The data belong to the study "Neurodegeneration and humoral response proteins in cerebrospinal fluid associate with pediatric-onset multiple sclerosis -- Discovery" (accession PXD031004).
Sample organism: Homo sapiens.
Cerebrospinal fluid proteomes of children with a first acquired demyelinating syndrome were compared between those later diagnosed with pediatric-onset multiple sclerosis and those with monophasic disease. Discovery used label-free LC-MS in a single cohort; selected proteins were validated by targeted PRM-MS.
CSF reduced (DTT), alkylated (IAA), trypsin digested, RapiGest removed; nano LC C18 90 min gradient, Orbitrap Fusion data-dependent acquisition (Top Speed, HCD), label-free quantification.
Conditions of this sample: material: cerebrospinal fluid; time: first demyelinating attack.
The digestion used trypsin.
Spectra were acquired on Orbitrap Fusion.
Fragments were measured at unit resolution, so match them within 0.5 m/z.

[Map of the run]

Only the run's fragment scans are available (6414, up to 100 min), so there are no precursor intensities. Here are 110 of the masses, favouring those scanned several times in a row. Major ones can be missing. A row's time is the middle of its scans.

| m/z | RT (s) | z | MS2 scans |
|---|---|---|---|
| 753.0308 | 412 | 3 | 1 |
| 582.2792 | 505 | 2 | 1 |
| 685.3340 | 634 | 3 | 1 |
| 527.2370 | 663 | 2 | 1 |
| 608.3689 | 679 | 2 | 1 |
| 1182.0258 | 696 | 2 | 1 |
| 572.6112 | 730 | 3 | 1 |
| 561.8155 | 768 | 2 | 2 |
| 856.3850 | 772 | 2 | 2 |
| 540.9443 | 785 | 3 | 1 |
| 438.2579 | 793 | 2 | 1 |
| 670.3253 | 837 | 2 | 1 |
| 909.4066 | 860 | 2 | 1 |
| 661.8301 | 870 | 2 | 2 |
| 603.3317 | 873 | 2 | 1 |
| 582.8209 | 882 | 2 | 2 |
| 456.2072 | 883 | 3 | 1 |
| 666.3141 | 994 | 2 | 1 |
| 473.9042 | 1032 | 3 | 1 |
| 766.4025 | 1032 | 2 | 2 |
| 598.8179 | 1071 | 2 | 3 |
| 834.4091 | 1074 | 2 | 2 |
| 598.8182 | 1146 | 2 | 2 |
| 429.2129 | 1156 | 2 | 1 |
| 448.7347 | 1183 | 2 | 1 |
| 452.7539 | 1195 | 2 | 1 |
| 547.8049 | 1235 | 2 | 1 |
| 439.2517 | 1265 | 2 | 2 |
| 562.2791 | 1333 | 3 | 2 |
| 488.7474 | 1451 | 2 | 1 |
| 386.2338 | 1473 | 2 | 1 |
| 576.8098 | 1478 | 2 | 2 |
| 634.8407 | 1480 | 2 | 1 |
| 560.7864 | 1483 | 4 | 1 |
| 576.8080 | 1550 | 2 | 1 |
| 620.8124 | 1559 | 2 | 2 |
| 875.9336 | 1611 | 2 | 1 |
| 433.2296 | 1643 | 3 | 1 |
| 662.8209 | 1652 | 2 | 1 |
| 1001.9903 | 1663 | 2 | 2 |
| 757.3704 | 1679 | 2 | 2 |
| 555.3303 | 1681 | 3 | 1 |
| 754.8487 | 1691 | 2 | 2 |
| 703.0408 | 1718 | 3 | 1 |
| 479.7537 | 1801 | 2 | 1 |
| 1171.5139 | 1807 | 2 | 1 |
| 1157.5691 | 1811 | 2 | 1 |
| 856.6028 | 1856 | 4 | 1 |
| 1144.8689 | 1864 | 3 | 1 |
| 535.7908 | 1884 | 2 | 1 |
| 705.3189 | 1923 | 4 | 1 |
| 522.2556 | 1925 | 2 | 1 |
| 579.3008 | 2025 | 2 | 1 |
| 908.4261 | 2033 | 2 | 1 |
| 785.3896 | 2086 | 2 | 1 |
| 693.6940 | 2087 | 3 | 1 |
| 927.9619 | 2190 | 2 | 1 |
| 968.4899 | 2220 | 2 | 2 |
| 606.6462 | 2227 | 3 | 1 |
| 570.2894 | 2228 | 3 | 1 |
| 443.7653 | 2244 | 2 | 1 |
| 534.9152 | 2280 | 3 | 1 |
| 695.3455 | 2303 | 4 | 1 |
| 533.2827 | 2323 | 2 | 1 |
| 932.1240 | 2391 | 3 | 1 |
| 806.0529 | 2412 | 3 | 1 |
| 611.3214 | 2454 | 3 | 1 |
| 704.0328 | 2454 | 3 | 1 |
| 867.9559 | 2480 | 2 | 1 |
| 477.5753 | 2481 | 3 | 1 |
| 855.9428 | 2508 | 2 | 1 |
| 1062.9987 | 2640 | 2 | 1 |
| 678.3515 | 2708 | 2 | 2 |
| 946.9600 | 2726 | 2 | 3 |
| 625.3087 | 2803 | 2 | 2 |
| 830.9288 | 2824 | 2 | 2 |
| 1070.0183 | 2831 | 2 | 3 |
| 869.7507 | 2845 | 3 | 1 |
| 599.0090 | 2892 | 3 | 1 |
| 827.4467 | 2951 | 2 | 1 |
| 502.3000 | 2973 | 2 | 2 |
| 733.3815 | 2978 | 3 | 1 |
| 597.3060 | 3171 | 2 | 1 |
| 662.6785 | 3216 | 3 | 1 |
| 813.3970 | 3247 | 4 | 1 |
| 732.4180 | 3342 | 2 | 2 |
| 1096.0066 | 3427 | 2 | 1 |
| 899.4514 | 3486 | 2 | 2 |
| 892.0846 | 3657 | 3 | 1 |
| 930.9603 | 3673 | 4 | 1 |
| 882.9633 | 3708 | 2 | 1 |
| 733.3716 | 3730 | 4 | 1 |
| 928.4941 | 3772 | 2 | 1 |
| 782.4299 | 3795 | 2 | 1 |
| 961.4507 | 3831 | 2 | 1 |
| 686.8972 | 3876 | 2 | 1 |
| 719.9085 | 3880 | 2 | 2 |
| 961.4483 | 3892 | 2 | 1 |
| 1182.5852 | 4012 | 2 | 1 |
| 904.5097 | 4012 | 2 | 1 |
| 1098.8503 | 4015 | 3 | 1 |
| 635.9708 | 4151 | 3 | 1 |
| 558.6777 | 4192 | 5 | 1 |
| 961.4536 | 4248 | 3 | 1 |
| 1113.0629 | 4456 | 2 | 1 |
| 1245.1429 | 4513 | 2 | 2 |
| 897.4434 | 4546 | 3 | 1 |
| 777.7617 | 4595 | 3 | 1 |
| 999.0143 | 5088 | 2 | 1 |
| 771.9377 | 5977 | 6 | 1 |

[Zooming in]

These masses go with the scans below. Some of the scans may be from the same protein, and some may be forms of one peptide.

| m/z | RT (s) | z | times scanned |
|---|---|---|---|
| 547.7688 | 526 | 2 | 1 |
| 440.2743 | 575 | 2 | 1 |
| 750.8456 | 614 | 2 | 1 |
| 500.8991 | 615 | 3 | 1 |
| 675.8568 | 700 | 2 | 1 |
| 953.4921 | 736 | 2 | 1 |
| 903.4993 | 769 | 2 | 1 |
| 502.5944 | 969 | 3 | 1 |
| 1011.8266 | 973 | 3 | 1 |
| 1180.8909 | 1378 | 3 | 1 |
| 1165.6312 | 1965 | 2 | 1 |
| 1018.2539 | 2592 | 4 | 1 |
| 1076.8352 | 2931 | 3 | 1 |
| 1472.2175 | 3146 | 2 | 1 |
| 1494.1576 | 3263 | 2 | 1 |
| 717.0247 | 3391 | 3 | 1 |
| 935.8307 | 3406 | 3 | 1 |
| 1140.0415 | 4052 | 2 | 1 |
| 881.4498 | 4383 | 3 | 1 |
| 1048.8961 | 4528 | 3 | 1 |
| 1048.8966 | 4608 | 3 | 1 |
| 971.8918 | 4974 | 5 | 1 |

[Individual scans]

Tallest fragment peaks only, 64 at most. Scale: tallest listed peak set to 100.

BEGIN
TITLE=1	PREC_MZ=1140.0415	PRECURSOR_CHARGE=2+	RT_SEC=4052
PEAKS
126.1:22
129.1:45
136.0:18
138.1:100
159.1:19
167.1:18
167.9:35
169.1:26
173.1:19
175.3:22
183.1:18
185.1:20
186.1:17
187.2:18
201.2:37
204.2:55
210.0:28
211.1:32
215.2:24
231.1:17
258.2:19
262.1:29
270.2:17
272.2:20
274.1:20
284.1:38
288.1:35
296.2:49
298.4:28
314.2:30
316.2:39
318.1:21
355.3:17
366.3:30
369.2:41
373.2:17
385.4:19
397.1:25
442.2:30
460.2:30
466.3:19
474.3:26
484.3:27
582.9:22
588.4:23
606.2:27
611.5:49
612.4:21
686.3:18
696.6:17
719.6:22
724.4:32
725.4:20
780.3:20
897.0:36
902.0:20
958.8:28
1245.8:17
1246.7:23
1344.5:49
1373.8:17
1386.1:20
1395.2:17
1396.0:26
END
Call: TADGDFPDTIQC[+57.0215]AYIHLVSR
Confidence: near certain
Runners-up: none
Protein: Kallikrein-6 (KLK6, Q92876)
Peaks accounted for: 136.0 Y immonium | 173.1 b2 | 175.3 y1 | 262.1 y2 | 270.2 b3-18 | 288.1 b3 | 442.2 b5-18 | 460.2 b5 | 474.3 y4 | 611.5 y5 | 612.4 y5 M+1 | 686.3 b7-18 | 724.4 y6 | 725.4 y6 M+1 | 1246.7 y10

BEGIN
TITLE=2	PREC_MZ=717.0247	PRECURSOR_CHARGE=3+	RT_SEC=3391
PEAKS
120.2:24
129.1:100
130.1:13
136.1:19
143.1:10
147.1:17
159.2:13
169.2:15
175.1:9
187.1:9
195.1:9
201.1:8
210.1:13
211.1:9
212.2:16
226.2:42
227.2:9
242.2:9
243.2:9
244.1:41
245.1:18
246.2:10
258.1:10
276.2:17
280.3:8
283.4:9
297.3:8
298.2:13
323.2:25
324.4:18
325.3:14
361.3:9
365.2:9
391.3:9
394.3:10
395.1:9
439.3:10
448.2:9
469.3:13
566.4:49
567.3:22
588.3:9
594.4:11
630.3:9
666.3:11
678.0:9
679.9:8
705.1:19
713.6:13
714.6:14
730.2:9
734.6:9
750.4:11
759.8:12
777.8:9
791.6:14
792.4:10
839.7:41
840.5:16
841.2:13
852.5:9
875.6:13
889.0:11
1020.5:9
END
Call: FKSGFPQVSM[+15.9949]FFTHTFPK
Confidence: near certain
Runners-up: none
Protein: Histidine-rich glycoprotein (HRG, P04196)
Peaks accounted for: 129.1 y1-18 | 147.1 y1 | 226.2 y2-18 | 244.1 y2 | 258.1 b2-18 | 276.2 b2 | 391.3 y3 | 730.2 y6

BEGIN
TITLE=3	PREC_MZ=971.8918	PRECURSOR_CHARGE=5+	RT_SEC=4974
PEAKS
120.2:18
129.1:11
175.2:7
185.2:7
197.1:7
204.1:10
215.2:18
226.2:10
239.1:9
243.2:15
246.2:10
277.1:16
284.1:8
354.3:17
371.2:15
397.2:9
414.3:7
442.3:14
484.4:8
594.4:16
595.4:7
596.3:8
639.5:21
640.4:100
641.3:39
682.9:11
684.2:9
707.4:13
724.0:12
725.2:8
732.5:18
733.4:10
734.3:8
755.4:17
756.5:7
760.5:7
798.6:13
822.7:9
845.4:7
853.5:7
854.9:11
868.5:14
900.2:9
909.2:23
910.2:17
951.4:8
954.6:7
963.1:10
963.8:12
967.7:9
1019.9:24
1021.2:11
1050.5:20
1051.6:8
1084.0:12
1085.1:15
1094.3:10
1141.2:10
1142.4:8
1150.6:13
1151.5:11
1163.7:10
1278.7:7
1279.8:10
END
Call: FGQEQC[+57.0215]VQWLHLLSLSVVC[+57.0215]C[+57.0215]IFITQPLMVC[+57.0215]LM[+15.9949]ALGFAWKR
Confidence: long shot
Runners-up: LWLTMENPGYSLPSKLFSC[+57.0215]VSISVVLASIAAM[+15.9949]C[+57.0215]IHSLPEYQAR (long shot); FGQEQC[+57.0215]VQWLHLLSLSVVC[+57.0215]C[+57.0215]IFITQPLM[+15.9949]VC[+57.0215]LMALGFAWKR (long shot)
Protein: Polycystin-1-like protein 1 (PKD1L1, Q8TDX9), if the peptide is right
Fragments explained for the leading candidate: 175.2 y1 | 354.3 y5^2 | 707.4 y5 | 1163.7 b9 | 1279.8 b21^2

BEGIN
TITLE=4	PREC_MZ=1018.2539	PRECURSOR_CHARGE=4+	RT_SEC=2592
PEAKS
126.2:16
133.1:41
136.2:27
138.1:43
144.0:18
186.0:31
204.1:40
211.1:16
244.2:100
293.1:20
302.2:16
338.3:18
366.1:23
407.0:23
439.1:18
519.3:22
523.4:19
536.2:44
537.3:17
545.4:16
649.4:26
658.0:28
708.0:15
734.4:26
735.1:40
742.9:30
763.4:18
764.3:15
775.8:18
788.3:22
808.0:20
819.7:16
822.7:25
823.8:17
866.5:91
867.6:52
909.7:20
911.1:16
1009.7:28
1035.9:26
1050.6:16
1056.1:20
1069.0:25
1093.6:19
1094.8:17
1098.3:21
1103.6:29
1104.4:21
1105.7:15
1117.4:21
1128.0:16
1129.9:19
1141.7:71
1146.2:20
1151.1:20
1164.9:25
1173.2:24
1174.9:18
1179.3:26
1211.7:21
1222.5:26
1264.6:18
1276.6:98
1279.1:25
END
Call: DQYELLC[+57.0215]LDNTRKPVDEYKDC[+57.0215]HLAQVPSHTVVAR
Confidence: near certain
Runners-up: none
Protein: Serotransferrin (TF, P02787)
Peaks accounted for: 136.2 Y immonium | 204.1 b3^2 | 244.2 b2 | 519.3 b4-17 | 536.2 b4 | 537.3 b4 M+1 | 545.4 y5 | 649.4 b5 | 708.0 y13^2 | 788.3 y14^2 | 808.0 y21^3 | 866.5 y8 | 867.6 y8 M+1 | 909.7 y16^2 | 1093.6 y10 | 1141.7 y29^3 | 1164.9 y11 | 1179.3 y30^3 | 1264.6 b10 | 1276.6 y32^3

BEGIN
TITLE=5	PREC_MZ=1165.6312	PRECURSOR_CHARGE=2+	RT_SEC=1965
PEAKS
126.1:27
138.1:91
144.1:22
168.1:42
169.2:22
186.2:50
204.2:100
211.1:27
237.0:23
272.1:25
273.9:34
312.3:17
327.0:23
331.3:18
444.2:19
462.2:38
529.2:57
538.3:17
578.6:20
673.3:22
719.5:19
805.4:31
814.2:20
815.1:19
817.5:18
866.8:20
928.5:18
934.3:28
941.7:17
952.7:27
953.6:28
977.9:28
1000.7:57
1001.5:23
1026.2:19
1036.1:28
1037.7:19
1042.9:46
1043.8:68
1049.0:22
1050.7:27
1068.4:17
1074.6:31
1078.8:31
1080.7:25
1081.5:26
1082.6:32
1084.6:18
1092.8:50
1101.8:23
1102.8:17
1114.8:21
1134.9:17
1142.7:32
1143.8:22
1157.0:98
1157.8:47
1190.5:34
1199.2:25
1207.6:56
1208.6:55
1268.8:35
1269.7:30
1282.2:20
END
Call: GLTTRPGSGLTNIKTEEISEVK
Confidence: very likely
Runners-up: none
Protein: Amyloid-beta precursor protein (APP, P05067)
Peaks accounted for: 272.1 b3 | 444.2 y4-18 | 462.2 y4 | 529.2 b5 | 934.3 y8 | 1080.7 y20^2 | 1092.8 b21^2 | 1157.0 prec-18^2 | 1268.8 b13 | 1269.7 b13 M+1

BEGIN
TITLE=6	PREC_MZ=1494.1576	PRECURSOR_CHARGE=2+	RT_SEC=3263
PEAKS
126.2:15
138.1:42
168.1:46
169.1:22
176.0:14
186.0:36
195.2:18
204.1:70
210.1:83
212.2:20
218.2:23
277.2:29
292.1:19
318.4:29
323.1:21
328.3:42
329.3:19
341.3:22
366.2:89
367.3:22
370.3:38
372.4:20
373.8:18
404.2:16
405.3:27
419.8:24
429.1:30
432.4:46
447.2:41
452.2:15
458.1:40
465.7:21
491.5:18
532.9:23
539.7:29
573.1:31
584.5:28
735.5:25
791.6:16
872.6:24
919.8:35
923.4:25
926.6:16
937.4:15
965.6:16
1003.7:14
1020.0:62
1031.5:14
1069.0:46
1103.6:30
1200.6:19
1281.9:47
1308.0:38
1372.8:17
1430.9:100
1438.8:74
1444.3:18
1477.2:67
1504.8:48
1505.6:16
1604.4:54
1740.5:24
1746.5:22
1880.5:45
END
Call: C[+57.0215]DEWSVNSVGKIEC[+57.0215]VSAETTEDC[+57.0215]IAK
Confidence: toss-up
Runners-up: none
Protein: Serotransferrin (TF, P02787), if the peptide is right
Peaks accounted for: 218.2 y2 | 405.3 b3 | 491.5 y4 | 573.1 b4-18 | 735.5 y6 | 937.4 y8 | 1504.8 b13 | 1505.6 b13 M+1

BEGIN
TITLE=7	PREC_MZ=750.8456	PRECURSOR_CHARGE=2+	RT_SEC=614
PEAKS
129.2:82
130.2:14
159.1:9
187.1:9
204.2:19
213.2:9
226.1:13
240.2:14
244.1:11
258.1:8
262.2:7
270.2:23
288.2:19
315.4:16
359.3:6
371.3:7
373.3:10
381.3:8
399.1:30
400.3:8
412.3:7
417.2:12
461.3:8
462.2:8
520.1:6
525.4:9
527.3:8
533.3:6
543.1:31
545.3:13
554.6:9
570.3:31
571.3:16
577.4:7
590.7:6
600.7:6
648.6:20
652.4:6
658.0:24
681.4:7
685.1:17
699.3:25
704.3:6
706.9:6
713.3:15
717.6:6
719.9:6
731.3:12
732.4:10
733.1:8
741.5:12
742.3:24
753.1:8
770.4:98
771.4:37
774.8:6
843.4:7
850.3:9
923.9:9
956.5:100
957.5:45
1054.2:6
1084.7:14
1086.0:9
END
Call: ADTEKWAEGGGHSR
Confidence: near certain
Runners-up: none
Protein: Secretogranin-1 (CHGB, P05060)
Peaks accounted for: 187.1 b2 | 244.1 y2-18 | 262.2 y2 | 270.2 b3-18 | 288.2 b3 | 381.3 y3-18 | 399.1 b4-18 or y3 | 417.2 b4 | 527.3 b5-18 | 543.1 y10^2 | 545.3 b5 | 570.3 y6 | 571.3 y6 M+1 | 658.0 y12^2 | 681.4 y7-18 | 699.3 y7 | 713.3 b6-18 | 731.3 b6 | 770.4 y8 | 771.4 y8 M+1 | 956.5 y9 | 957.5 y9 M+1

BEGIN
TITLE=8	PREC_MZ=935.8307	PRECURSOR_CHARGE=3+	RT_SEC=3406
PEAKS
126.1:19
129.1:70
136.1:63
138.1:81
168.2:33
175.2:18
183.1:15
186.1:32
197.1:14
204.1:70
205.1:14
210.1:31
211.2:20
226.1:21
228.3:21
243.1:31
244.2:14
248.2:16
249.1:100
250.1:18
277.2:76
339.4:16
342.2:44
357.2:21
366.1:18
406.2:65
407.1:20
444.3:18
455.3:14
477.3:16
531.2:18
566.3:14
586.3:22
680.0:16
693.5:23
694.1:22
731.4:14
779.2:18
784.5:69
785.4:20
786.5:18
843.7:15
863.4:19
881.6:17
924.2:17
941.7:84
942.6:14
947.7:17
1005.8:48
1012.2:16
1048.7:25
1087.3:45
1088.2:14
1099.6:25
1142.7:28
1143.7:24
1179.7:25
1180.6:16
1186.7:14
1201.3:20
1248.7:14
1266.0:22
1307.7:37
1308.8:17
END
Call: YLEVQYKPQVHIQMTYPLQGLTR
Confidence: near certain
Runners-up: none
Protein: Cell adhesion molecule 1 (CADM1, Q9BY67)
Peaks accounted for: 136.1 Y immonium | 175.2 y1 | 249.1 a2 | 277.2 b2 | 406.2 b3 | 407.1 b3 M+1 | 477.3 a4 | 693.5 b11^2 | 784.5 y7 | 785.4 y7 M+1 | 881.6 y22^3 | 941.7 y16^2 | 1005.8 y17^2 | 1048.7 y9 | 1087.3 y18^2 | 1179.7 y10 | 1248.7 b10 | 1266.0 b21^2 | 1307.7 y11 | 1308.8 y11 M+1

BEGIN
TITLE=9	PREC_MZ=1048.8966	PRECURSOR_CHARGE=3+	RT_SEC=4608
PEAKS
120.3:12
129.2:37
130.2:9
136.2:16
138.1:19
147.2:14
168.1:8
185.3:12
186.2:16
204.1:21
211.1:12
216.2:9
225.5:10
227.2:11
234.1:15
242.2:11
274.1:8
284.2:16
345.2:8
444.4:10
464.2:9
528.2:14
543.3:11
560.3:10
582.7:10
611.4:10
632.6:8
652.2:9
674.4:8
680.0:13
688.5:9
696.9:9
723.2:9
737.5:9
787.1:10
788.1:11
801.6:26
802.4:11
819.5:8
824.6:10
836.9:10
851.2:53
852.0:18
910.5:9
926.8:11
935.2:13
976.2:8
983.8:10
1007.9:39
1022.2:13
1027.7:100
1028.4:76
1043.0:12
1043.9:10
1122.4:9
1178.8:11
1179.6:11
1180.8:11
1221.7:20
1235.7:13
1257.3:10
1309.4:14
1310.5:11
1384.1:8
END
Call: TIVRFNRPFLMIIVPTDTQNIFFM[+15.9949]SK
Confidence: very likely
Runners-up: none
Protein: Alpha-1-antichymotrypsin (SERPINA3, P01011)
Peaks accounted for: 120.3 F immonium | 129.2 y1-18 | 147.2 y1 | 216.2 y2-18 | 234.1 y2 | 444.4 b7^2 | 528.2 y4 | 674.4 y11^2 | 688.5 b11^2 | 801.6 b13^2 | 851.2 b14^2 | 1007.9 b17^2 or y17^2 | 1043.0 prec-18^3 | 1122.4 b19^2 | 1179.6 b20^2 | 1235.7 b21^2 | 1309.4 b22^2

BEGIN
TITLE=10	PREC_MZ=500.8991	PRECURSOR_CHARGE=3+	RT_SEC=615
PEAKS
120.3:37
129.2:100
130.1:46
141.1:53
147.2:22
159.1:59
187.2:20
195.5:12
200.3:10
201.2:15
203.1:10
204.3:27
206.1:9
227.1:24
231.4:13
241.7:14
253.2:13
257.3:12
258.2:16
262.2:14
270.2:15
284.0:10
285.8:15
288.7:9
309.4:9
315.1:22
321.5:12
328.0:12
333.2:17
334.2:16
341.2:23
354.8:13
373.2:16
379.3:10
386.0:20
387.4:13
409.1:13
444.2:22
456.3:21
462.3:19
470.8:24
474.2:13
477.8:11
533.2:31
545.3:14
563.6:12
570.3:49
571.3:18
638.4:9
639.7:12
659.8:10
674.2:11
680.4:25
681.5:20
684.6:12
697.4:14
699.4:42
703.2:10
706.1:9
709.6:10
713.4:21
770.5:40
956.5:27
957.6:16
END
Same neutral mass as scan 7, at another charge and at about the same time. Recurring here: that scan's b2, b5, y2, y6, y7, y8 and y9.
Call: ADTEKWAEGGGHSR
Confidence: near certain
Runners-up: none
Protein: Secretogranin-1 (CHGB, P05060)
Peaks accounted for: 159.1 W immonium | 187.2 b2 | 262.2 y2 | 270.2 b3-18 | 285.8 y6^2 | 386.0 y8^2 | 456.3 y4 | 545.3 b5 | 570.3 y6 | 571.3 y6 M+1 | 699.4 y7 | 713.4 b6-18 | 770.5 y8 | 956.5 y9 | 957.6 y9 M+1

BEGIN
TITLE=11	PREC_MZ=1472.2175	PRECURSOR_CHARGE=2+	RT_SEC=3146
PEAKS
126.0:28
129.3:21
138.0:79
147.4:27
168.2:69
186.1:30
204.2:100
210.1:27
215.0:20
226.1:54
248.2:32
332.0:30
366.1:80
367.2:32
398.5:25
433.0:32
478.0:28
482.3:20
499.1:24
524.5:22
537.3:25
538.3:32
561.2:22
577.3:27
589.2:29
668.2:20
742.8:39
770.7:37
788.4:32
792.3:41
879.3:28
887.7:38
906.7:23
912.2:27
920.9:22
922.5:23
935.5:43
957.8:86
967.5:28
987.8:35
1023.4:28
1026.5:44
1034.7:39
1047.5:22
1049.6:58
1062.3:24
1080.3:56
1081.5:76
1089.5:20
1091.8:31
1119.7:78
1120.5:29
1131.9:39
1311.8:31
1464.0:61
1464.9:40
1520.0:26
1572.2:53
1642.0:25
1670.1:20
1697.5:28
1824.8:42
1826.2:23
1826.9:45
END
Call: KLSENTDFLAPGVSSFTDSNQQESITK
Confidence: very likely
Runners-up: none
Protein: SPARC-like protein 1 (SPARCL1, Q14515)
Peaks accounted for: 129.3 y1-18 | 147.4 y1 | 248.2 y2 | 577.3 y5 | 742.8 y13^2 | 788.4 b7 | 935.5 b8 | 1034.7 y9 | 1119.7 b10 | 1120.5 b10 M+1 | 1824.8 y17

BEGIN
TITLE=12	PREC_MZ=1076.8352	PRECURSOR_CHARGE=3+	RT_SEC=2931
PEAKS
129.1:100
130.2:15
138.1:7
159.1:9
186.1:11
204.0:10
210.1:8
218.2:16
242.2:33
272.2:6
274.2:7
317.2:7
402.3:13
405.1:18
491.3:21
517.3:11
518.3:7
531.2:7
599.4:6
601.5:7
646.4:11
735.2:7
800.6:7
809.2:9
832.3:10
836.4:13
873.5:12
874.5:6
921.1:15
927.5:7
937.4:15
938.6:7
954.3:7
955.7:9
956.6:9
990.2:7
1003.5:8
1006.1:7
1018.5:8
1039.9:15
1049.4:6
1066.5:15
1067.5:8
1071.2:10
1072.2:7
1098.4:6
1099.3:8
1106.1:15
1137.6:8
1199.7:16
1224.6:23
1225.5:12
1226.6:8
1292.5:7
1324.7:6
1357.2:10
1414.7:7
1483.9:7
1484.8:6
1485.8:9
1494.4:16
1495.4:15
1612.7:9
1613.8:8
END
Call: LKC[+57.0215]DEWSVNSVGKIEC[+57.0215]VSAETTEDC[+57.0215]IAK
Confidence: near certain
Runners-up: none
Protein: Serotransferrin (TF, P02787)
Peaks accounted for: 129.1 y1-18 | 159.1 W immonium | 218.2 y2 | 242.2 b2 | 402.3 b3 | 491.3 y4 | 517.3 b4 | 646.4 b5 | 809.2 b14^2 | 832.3 b6 | 836.4 y7 | 873.5 b15^2 | 927.5 y16^2 | 937.4 y8 | 1018.5 b8 | 1066.5 y9 | 1067.5 y9 M+1 | 1071.2 prec-18^3 | 1106.1 y20^2 | 1137.6 y10 | 1224.6 y11 | 1225.5 y11 M+1 | 1292.5 y23^2 | 1485.8 b13-18 | 1494.4 y26^2 | 1612.7 y14 | 1613.8 y14 M+1

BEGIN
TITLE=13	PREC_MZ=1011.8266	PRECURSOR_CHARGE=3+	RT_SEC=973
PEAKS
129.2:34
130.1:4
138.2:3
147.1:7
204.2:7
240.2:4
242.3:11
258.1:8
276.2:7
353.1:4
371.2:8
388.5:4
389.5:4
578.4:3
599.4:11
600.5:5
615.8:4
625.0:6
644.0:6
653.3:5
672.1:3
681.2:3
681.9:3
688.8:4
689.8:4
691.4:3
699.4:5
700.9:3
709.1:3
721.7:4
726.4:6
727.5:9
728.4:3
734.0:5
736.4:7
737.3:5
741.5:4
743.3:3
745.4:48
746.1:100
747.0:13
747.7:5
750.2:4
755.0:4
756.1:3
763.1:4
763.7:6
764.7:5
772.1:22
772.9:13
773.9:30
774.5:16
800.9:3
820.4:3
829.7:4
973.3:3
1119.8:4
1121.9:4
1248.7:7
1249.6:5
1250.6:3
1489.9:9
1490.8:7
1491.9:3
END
Call: KLETDISQIQGEM[+15.9949]EDIIQEARNAEEK
Confidence: very likely
Runners-up: none
Protein: Myosin-1 (MYH1, P12882)
Peaks accounted for: 129.2 y1-18 | 147.1 y1 | 242.3 b2 | 258.1 y2-18 | 276.2 y2 | 353.1 b3-18 | 371.2 b3 | 745.4 b13^2 | 1489.9 b13 | 1490.8 b13 M+1

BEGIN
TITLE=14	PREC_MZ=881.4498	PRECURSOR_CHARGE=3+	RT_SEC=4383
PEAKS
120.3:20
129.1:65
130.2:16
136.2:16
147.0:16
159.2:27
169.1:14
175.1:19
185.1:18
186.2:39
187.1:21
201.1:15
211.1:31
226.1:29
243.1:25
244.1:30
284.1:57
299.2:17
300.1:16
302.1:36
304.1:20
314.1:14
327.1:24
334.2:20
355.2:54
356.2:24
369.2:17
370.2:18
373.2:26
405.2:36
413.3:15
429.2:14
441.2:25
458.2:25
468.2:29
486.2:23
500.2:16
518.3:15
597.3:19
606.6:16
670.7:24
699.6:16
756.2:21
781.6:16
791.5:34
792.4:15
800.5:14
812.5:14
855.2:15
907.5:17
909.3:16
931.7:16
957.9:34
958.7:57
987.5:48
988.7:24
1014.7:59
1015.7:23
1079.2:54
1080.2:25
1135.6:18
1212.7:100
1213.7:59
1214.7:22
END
Call: EGDALELTCEAIGKPQPVMVTWVR
Confidence: near certain
Runners-up: none
Protein: Cell adhesion molecule 1 (CADM1, Q9BY67)
Peaks accounted for: 159.2 W immonium | 169.1 b2-18 | 175.1 y1 | 284.1 b3-18 | 302.1 b3 | 355.2 b4-18 | 373.2 b4 | 468.2 b5-18 | 486.2 b5 | 597.3 b6-18 | 699.6 y12^2 | 756.2 y13^2 | 791.5 y6 or y14^2 | 907.5 y16^2 | 957.9 y17^2 | 987.5 y8 | 988.7 y8 M+1 | 1014.7 y18^2 | 1079.2 y19^2 | 1135.6 y20^2 | 1212.7 y10 | 1213.7 y10 M+1

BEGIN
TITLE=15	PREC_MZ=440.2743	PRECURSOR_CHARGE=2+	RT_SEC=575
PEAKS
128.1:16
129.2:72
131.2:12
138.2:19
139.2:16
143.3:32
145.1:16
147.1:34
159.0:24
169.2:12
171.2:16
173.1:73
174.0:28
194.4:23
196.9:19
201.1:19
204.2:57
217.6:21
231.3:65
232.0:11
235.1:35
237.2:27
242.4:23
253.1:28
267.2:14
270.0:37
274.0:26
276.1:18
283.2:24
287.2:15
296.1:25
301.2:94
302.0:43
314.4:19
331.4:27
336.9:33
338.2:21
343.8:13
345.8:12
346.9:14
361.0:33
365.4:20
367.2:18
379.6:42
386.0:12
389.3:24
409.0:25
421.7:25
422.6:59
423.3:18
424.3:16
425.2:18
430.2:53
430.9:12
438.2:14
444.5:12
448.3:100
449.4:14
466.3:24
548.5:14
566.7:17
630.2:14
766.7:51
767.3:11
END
Call: ISLKHPGK
Confidence: near certain
Runners-up: none
Protein: Serine protease inhibitor Kazal-type 6 (SPINK6, Q6UWN8)
Peaks accounted for: 129.2 y1-18 | 147.1 y1 | 173.1 a2 | 201.1 b2 | 204.2 y2 | 283.2 y3-18 | 301.2 y3 | 314.4 b3 | 438.2 y4 | 766.7 y7

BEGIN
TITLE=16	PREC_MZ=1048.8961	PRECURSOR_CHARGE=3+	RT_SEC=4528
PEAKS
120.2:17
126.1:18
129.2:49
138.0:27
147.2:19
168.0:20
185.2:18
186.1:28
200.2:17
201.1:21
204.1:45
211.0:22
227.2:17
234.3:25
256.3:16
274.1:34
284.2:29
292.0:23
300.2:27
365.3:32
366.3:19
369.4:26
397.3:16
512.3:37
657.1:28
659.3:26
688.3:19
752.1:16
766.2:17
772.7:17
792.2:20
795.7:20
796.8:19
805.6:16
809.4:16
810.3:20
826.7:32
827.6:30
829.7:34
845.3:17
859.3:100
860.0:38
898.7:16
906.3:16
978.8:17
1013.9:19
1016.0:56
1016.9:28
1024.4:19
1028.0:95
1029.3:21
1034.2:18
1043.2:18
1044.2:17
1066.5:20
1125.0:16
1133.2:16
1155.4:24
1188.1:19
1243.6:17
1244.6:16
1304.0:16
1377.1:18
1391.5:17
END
Call: TIVRFNRPFLM[+15.9949]IIVPTDTQNIFFMSK
Confidence: near certain
Runners-up: none
Protein: Alpha-1-antichymotrypsin (SERPINA3, P01011)
Peaks accounted for: 120.2 F immonium | 129.2 y1-18 | 147.2 y1 | 234.3 y2 | 365.3 y3 | 512.3 y4 | 659.3 y5 | 772.7 y6 | 805.6 y20^3 | 809.4 b13^2 | 829.7 b21^3 | 859.3 b14^2 | 898.7 b15-18^2 | 1016.0 b17^2 | 1043.2 prec-18^3 | 1066.5 b18^2 | 1243.6 b21^2

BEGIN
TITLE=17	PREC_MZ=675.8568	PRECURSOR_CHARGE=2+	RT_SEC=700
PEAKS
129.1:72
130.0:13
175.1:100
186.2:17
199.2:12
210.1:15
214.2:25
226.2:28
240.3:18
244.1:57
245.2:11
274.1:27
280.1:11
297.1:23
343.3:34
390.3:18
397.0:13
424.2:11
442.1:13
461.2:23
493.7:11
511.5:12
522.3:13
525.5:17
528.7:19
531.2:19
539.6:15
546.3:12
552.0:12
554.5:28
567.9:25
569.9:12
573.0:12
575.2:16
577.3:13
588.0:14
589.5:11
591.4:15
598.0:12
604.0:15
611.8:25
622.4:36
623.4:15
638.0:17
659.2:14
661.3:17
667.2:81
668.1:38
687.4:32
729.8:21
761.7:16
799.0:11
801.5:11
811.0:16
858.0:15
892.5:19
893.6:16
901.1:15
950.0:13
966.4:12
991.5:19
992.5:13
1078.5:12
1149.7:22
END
Call: ENVVMRPNHVR
Confidence: near certain
Runners-up: none
Protein: WAP, Kazal, immunoglobulin, Kunitz and NTR domain-containing protein 2 (WFIKKN2, Q8TEU8)
Peaks accounted for: 175.1 y1 | 226.2 b2-18 | 244.1 b2 | 274.1 y2 | 343.3 b3 | 424.2 b4-18 | 525.5 y4 | 554.5 y9^2 | 622.4 y5 | 623.4 y5 M+1 | 667.2 prec-18^2 | 892.5 y7-17 | 991.5 y8-17 | 992.5 y8-17 M+1

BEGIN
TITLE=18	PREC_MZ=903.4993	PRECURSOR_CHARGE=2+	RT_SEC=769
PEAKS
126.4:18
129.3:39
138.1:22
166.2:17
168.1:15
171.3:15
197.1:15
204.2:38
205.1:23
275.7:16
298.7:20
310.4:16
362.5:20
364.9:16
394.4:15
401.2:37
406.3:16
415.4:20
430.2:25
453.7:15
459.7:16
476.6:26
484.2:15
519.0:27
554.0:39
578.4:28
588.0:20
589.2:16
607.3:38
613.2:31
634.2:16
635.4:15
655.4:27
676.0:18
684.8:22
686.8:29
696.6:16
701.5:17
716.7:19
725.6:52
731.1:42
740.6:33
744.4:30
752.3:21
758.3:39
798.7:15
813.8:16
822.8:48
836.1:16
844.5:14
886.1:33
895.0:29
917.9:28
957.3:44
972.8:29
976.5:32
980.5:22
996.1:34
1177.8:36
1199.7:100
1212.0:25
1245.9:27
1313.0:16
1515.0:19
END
Call: KLDHLHVEVTASNSKK
Confidence: near certain
Runners-up: none
Protein: Inter-alpha-trypsin inhibitor heavy chain H5 (ITIH5, Q86UX2)
Peaks accounted for: 607.3 b5 | 634.2 y6 | 725.6 y13^2 | 744.4 b6 | 1199.7 y11

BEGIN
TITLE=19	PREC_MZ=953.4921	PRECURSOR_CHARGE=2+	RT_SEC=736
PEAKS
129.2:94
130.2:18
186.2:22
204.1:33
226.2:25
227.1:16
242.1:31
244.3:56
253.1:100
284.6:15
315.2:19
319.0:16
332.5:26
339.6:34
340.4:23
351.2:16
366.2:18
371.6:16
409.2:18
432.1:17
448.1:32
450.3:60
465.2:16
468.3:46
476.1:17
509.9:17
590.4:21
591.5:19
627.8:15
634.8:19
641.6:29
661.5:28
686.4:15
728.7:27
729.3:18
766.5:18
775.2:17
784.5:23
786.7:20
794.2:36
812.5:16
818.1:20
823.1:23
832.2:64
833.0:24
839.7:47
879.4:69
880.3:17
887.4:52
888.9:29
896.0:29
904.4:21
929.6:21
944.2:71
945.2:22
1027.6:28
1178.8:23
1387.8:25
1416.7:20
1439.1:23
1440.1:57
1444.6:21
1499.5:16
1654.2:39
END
Call: DHSKPISNPSDNKELPK
Confidence: near certain
Runners-up: none
Protein: Trans-Golgi network integral membrane protein 2 (TGOLN2, O43493)
Peaks accounted for: 129.2 y1-18 | 226.2 y2-18 | 244.3 y2 | 253.1 b2 | 450.3 b4-18 | 468.3 b4 | 661.5 b6-17 | 728.7 y6 | 832.2 b15^2 | 879.4 b8 | 880.3 b8 M+1 | 896.0 y16^2 | 944.2 prec-18^2 | 1027.6 y9 | 1178.8 b11 | 1439.1 y13 | 1654.2 y15

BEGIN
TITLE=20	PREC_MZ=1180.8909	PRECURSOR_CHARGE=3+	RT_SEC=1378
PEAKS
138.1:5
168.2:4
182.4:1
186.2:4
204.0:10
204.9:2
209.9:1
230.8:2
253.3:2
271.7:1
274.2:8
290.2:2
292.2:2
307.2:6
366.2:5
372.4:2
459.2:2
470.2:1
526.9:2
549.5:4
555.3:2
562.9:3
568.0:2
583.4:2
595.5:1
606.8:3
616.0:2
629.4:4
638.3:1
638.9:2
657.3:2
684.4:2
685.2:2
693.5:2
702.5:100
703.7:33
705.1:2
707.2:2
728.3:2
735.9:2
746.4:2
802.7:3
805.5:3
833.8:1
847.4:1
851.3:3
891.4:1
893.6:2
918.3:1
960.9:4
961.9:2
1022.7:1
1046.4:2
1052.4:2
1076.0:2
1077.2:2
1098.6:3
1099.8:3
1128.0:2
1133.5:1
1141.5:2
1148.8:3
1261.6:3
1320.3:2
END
Call: M[+15.9949]ESPIDSADDLAKQTKIEYGAVEDGATM[+15.9949]TFFK
Confidence: toss-up
Runners-up: none
Protein: Glutamate receptor ionotropic, kainate 2 (GRIK2, Q13002), if the peptide is right
Peaks accounted for: no ion series assigned

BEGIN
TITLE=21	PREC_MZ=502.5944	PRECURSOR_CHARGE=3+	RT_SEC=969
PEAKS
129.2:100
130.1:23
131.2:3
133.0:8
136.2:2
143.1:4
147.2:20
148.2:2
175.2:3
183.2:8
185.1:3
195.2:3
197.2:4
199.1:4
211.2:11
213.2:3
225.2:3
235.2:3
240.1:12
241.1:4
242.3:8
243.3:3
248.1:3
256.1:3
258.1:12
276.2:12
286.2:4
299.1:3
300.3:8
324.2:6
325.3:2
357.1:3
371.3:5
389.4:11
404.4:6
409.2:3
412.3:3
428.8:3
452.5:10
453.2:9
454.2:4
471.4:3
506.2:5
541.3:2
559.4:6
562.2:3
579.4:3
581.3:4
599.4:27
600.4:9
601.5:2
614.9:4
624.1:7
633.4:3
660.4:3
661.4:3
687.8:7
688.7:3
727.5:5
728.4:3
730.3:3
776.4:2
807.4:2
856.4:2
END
Call: EINFEKMPIQEK
Confidence: likely
Runners-up: none
Peaks accounted for: 129.2 y1-18 | 147.2 y1 | 225.2 b2-18 | 258.1 y2-18 | 276.2 y2 | 357.1 b3 | 633.4 b5

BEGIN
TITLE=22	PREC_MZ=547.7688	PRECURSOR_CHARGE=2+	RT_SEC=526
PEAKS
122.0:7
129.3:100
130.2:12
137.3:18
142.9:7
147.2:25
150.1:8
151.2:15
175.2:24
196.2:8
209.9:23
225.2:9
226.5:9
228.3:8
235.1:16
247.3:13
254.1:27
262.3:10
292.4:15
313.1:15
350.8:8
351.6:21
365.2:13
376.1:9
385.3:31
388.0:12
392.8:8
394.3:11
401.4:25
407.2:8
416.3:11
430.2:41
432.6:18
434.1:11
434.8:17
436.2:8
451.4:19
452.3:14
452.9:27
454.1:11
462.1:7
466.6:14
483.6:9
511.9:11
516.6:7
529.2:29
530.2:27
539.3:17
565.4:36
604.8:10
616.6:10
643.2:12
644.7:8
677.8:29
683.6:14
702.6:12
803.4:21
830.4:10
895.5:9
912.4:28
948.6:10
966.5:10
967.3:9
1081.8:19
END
Call: KYTHLSCDK
Confidence: near certain
Runners-up: none
Protein: Complement factor I (CFI, P05156)
Peaks accounted for: 129.3 y1-18 | 147.2 y1 | 262.3 y2 | 292.4 b2 | 365.2 y3 | 452.3 y4 | 565.4 y5 | 803.4 y7 | 966.5 y8

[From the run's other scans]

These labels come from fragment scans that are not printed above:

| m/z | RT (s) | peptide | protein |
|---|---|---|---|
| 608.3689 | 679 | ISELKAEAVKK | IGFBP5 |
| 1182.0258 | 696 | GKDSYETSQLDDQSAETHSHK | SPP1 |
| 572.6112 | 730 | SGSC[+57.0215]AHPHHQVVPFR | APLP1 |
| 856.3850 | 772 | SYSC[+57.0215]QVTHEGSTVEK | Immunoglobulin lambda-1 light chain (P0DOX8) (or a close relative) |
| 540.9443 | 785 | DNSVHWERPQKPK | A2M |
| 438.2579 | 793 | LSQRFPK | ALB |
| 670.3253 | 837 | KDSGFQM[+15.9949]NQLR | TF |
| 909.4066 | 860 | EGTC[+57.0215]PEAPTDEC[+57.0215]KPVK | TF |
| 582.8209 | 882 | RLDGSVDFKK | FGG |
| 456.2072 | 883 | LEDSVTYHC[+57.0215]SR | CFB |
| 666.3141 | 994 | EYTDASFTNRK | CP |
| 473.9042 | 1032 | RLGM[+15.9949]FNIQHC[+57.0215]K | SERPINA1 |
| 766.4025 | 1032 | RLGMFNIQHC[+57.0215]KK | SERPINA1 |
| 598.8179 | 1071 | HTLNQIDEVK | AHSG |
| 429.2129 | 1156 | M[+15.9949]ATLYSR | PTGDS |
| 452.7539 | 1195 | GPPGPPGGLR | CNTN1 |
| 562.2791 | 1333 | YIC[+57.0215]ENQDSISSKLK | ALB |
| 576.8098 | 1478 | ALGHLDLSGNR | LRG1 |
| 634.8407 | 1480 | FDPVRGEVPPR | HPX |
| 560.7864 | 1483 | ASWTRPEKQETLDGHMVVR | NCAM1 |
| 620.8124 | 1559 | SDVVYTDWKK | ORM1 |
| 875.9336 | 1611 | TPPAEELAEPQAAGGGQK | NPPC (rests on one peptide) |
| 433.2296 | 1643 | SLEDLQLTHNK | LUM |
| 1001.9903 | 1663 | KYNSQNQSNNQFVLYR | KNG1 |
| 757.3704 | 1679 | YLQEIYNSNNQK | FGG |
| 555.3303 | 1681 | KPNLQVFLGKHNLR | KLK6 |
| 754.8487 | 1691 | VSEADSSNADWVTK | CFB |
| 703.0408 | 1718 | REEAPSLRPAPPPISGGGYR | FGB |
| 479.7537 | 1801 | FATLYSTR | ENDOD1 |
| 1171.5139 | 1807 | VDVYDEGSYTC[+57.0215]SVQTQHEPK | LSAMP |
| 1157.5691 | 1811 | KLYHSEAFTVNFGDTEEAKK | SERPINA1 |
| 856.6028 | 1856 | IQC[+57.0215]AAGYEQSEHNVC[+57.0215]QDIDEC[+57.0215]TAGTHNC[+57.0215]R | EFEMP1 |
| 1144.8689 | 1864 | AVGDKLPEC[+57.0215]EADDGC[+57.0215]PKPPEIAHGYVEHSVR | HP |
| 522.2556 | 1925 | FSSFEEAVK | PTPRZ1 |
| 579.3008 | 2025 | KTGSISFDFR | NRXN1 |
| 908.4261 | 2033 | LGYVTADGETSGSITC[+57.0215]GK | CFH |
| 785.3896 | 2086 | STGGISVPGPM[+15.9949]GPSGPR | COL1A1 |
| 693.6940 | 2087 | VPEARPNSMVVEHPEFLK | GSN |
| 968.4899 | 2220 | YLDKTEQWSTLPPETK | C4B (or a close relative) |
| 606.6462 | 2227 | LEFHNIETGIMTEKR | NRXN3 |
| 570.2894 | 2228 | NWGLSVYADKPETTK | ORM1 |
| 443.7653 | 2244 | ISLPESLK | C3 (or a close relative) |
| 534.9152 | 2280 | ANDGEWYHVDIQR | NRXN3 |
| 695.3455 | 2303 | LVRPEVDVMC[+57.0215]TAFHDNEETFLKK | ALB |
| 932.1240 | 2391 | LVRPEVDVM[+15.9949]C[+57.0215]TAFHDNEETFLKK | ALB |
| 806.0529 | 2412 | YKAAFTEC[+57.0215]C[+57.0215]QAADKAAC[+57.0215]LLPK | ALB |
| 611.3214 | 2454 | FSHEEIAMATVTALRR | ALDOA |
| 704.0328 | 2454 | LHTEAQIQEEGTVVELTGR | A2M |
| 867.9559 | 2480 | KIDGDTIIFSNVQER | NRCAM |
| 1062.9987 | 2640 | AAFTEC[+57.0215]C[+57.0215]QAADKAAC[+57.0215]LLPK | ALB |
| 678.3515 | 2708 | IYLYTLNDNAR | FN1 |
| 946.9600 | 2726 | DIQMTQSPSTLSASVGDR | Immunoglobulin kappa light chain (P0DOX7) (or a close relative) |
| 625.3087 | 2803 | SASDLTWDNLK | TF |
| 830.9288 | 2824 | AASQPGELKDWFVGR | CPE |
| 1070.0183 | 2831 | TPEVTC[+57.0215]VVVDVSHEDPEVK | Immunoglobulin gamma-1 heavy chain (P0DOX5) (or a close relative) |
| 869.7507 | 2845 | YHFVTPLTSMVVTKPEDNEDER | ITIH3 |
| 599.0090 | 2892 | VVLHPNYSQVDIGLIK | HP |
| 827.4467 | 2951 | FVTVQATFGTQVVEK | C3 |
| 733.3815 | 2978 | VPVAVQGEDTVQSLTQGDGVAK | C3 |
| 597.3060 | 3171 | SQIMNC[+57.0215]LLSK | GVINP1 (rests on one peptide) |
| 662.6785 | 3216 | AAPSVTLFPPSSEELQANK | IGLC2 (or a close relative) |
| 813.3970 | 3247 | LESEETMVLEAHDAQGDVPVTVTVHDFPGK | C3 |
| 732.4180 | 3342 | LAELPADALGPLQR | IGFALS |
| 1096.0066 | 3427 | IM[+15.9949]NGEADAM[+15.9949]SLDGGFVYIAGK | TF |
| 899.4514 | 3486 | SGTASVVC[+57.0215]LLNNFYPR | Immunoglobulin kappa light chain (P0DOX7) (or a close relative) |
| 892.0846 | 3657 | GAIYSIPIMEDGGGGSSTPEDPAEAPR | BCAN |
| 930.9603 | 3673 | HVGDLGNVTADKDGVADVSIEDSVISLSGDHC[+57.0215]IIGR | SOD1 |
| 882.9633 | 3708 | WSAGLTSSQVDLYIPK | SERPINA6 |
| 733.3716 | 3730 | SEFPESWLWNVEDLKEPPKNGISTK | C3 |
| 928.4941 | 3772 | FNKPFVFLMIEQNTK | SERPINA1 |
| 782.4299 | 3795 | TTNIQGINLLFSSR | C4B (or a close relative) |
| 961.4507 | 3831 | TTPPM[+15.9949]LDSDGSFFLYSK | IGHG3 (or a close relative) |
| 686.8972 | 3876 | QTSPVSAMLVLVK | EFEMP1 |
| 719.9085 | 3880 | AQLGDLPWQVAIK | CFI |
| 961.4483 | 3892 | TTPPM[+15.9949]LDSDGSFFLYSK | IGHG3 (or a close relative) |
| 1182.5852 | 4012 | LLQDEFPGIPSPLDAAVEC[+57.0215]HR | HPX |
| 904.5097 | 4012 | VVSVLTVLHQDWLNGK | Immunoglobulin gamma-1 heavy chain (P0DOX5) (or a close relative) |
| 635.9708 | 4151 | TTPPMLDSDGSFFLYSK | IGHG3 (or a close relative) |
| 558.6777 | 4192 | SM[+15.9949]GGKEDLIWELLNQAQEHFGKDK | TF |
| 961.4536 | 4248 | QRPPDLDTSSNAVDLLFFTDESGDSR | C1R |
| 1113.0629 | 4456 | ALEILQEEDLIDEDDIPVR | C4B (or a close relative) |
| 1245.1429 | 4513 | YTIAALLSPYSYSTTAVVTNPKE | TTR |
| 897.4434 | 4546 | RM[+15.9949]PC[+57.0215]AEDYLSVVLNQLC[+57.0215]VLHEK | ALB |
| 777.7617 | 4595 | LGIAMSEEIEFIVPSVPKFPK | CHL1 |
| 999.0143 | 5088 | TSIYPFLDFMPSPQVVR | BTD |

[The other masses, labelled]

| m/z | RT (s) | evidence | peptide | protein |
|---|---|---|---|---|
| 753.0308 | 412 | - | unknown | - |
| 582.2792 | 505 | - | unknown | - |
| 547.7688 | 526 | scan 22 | KYTHLSCDK | CFI |
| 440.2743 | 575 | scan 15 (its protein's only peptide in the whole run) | ISLKHPGK | SPINK6 (rests on one peptide) |
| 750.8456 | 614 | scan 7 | ADTEKWAEGGGHSR | CHGB |
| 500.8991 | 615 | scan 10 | ADTEKWAEGGGHSR | CHGB |
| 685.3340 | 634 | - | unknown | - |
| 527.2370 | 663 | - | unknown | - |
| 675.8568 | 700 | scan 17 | ENVVMRPNHVR | WFIKKN2 |
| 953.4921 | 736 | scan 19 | DHSKPISNPSDNKELPK | TGOLN2 |
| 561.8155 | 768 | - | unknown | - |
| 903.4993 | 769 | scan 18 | KLDHLHVEVTASNSKK | ITIH5 |
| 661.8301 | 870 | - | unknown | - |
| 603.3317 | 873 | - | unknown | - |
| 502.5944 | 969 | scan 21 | EINFEKMPIQEK (uncertain) | - |
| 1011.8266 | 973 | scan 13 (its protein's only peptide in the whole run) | KLETDISQIQGEM[+15.9949]EDIIQEARNAEEK | MYH1 (rests on one peptide) |
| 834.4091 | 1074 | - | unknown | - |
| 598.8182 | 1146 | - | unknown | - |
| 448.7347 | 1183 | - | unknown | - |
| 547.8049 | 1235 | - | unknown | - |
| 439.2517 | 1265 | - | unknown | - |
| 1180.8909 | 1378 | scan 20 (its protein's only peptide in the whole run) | M[+15.9949]ESPIDSADDLAKQTKIEYGAVEDGATM[+15.9949]TFFK (uncertain) | GRIK2, if the peptide is right (rests on one peptide) |
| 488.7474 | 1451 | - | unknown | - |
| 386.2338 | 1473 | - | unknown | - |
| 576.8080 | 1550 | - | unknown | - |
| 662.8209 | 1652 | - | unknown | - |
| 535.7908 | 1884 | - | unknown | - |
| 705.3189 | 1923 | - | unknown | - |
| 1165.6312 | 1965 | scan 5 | GLTTRPGSGLTNIKTEEISEVK | APP |
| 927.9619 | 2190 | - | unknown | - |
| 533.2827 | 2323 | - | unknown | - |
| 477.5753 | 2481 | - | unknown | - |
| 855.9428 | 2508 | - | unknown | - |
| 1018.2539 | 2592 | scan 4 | DQYELLC[+57.0215]LDNTRKPVDEYKDC[+57.0215]HLAQVPSHTVVAR | TF |
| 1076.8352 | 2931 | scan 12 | LKC[+57.0215]DEWSVNSVGKIEC[+57.0215]VSAETTEDC[+57.0215]IAK | TF |
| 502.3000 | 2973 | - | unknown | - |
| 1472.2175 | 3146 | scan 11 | KLSENTDFLAPGVSSFTDSNQQESITK | SPARCL1 |
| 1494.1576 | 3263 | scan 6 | C[+57.0215]DEWSVNSVGKIEC[+57.0215]VSAETTEDC[+57.0215]IAK (uncertain) | TF, if the peptide is right |
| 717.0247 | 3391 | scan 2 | FKSGFPQVSM[+15.9949]FFTHTFPK | HRG |
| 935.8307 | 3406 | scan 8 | YLEVQYKPQVHIQMTYPLQGLTR | CADM1 |
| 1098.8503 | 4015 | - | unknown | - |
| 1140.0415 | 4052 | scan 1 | TADGDFPDTIQC[+57.0215]AYIHLVSR | KLK6 |
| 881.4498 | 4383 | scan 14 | EGDALELTCEAIGKPQPVMVTWVR | CADM1 |
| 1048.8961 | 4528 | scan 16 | TIVRFNRPFLM[+15.9949]IIVPTDTQNIFFMSK | SERPINA3 |
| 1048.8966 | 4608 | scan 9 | TIVRFNRPFLMIIVPTDTQNIFFM[+15.9949]SK | SERPINA3 |
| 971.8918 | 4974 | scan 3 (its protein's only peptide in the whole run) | FGQEQC[+57.0215]VQWLHLLSLSVVC[+57.0215]C[+57.0215]IFITQPLMVC[+57.0215]LM[+15.9949]ALGFAWKR (only a guess) | PKD1L1, if the peptide is right (rests on one peptide) |
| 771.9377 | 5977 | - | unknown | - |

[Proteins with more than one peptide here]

- Scans 4 and 12: 2 peptides of Serotransferrin (TF, P02787). These scans cover residues 240-273 and 372-399 of its 698 residues. Scan 6 may belong here too.
- Scans 8 and 14: 2 peptides of Cell adhesion molecule 1 (CADM1, Q9BY67). These scans cover residues 236-282 of its 442 residues.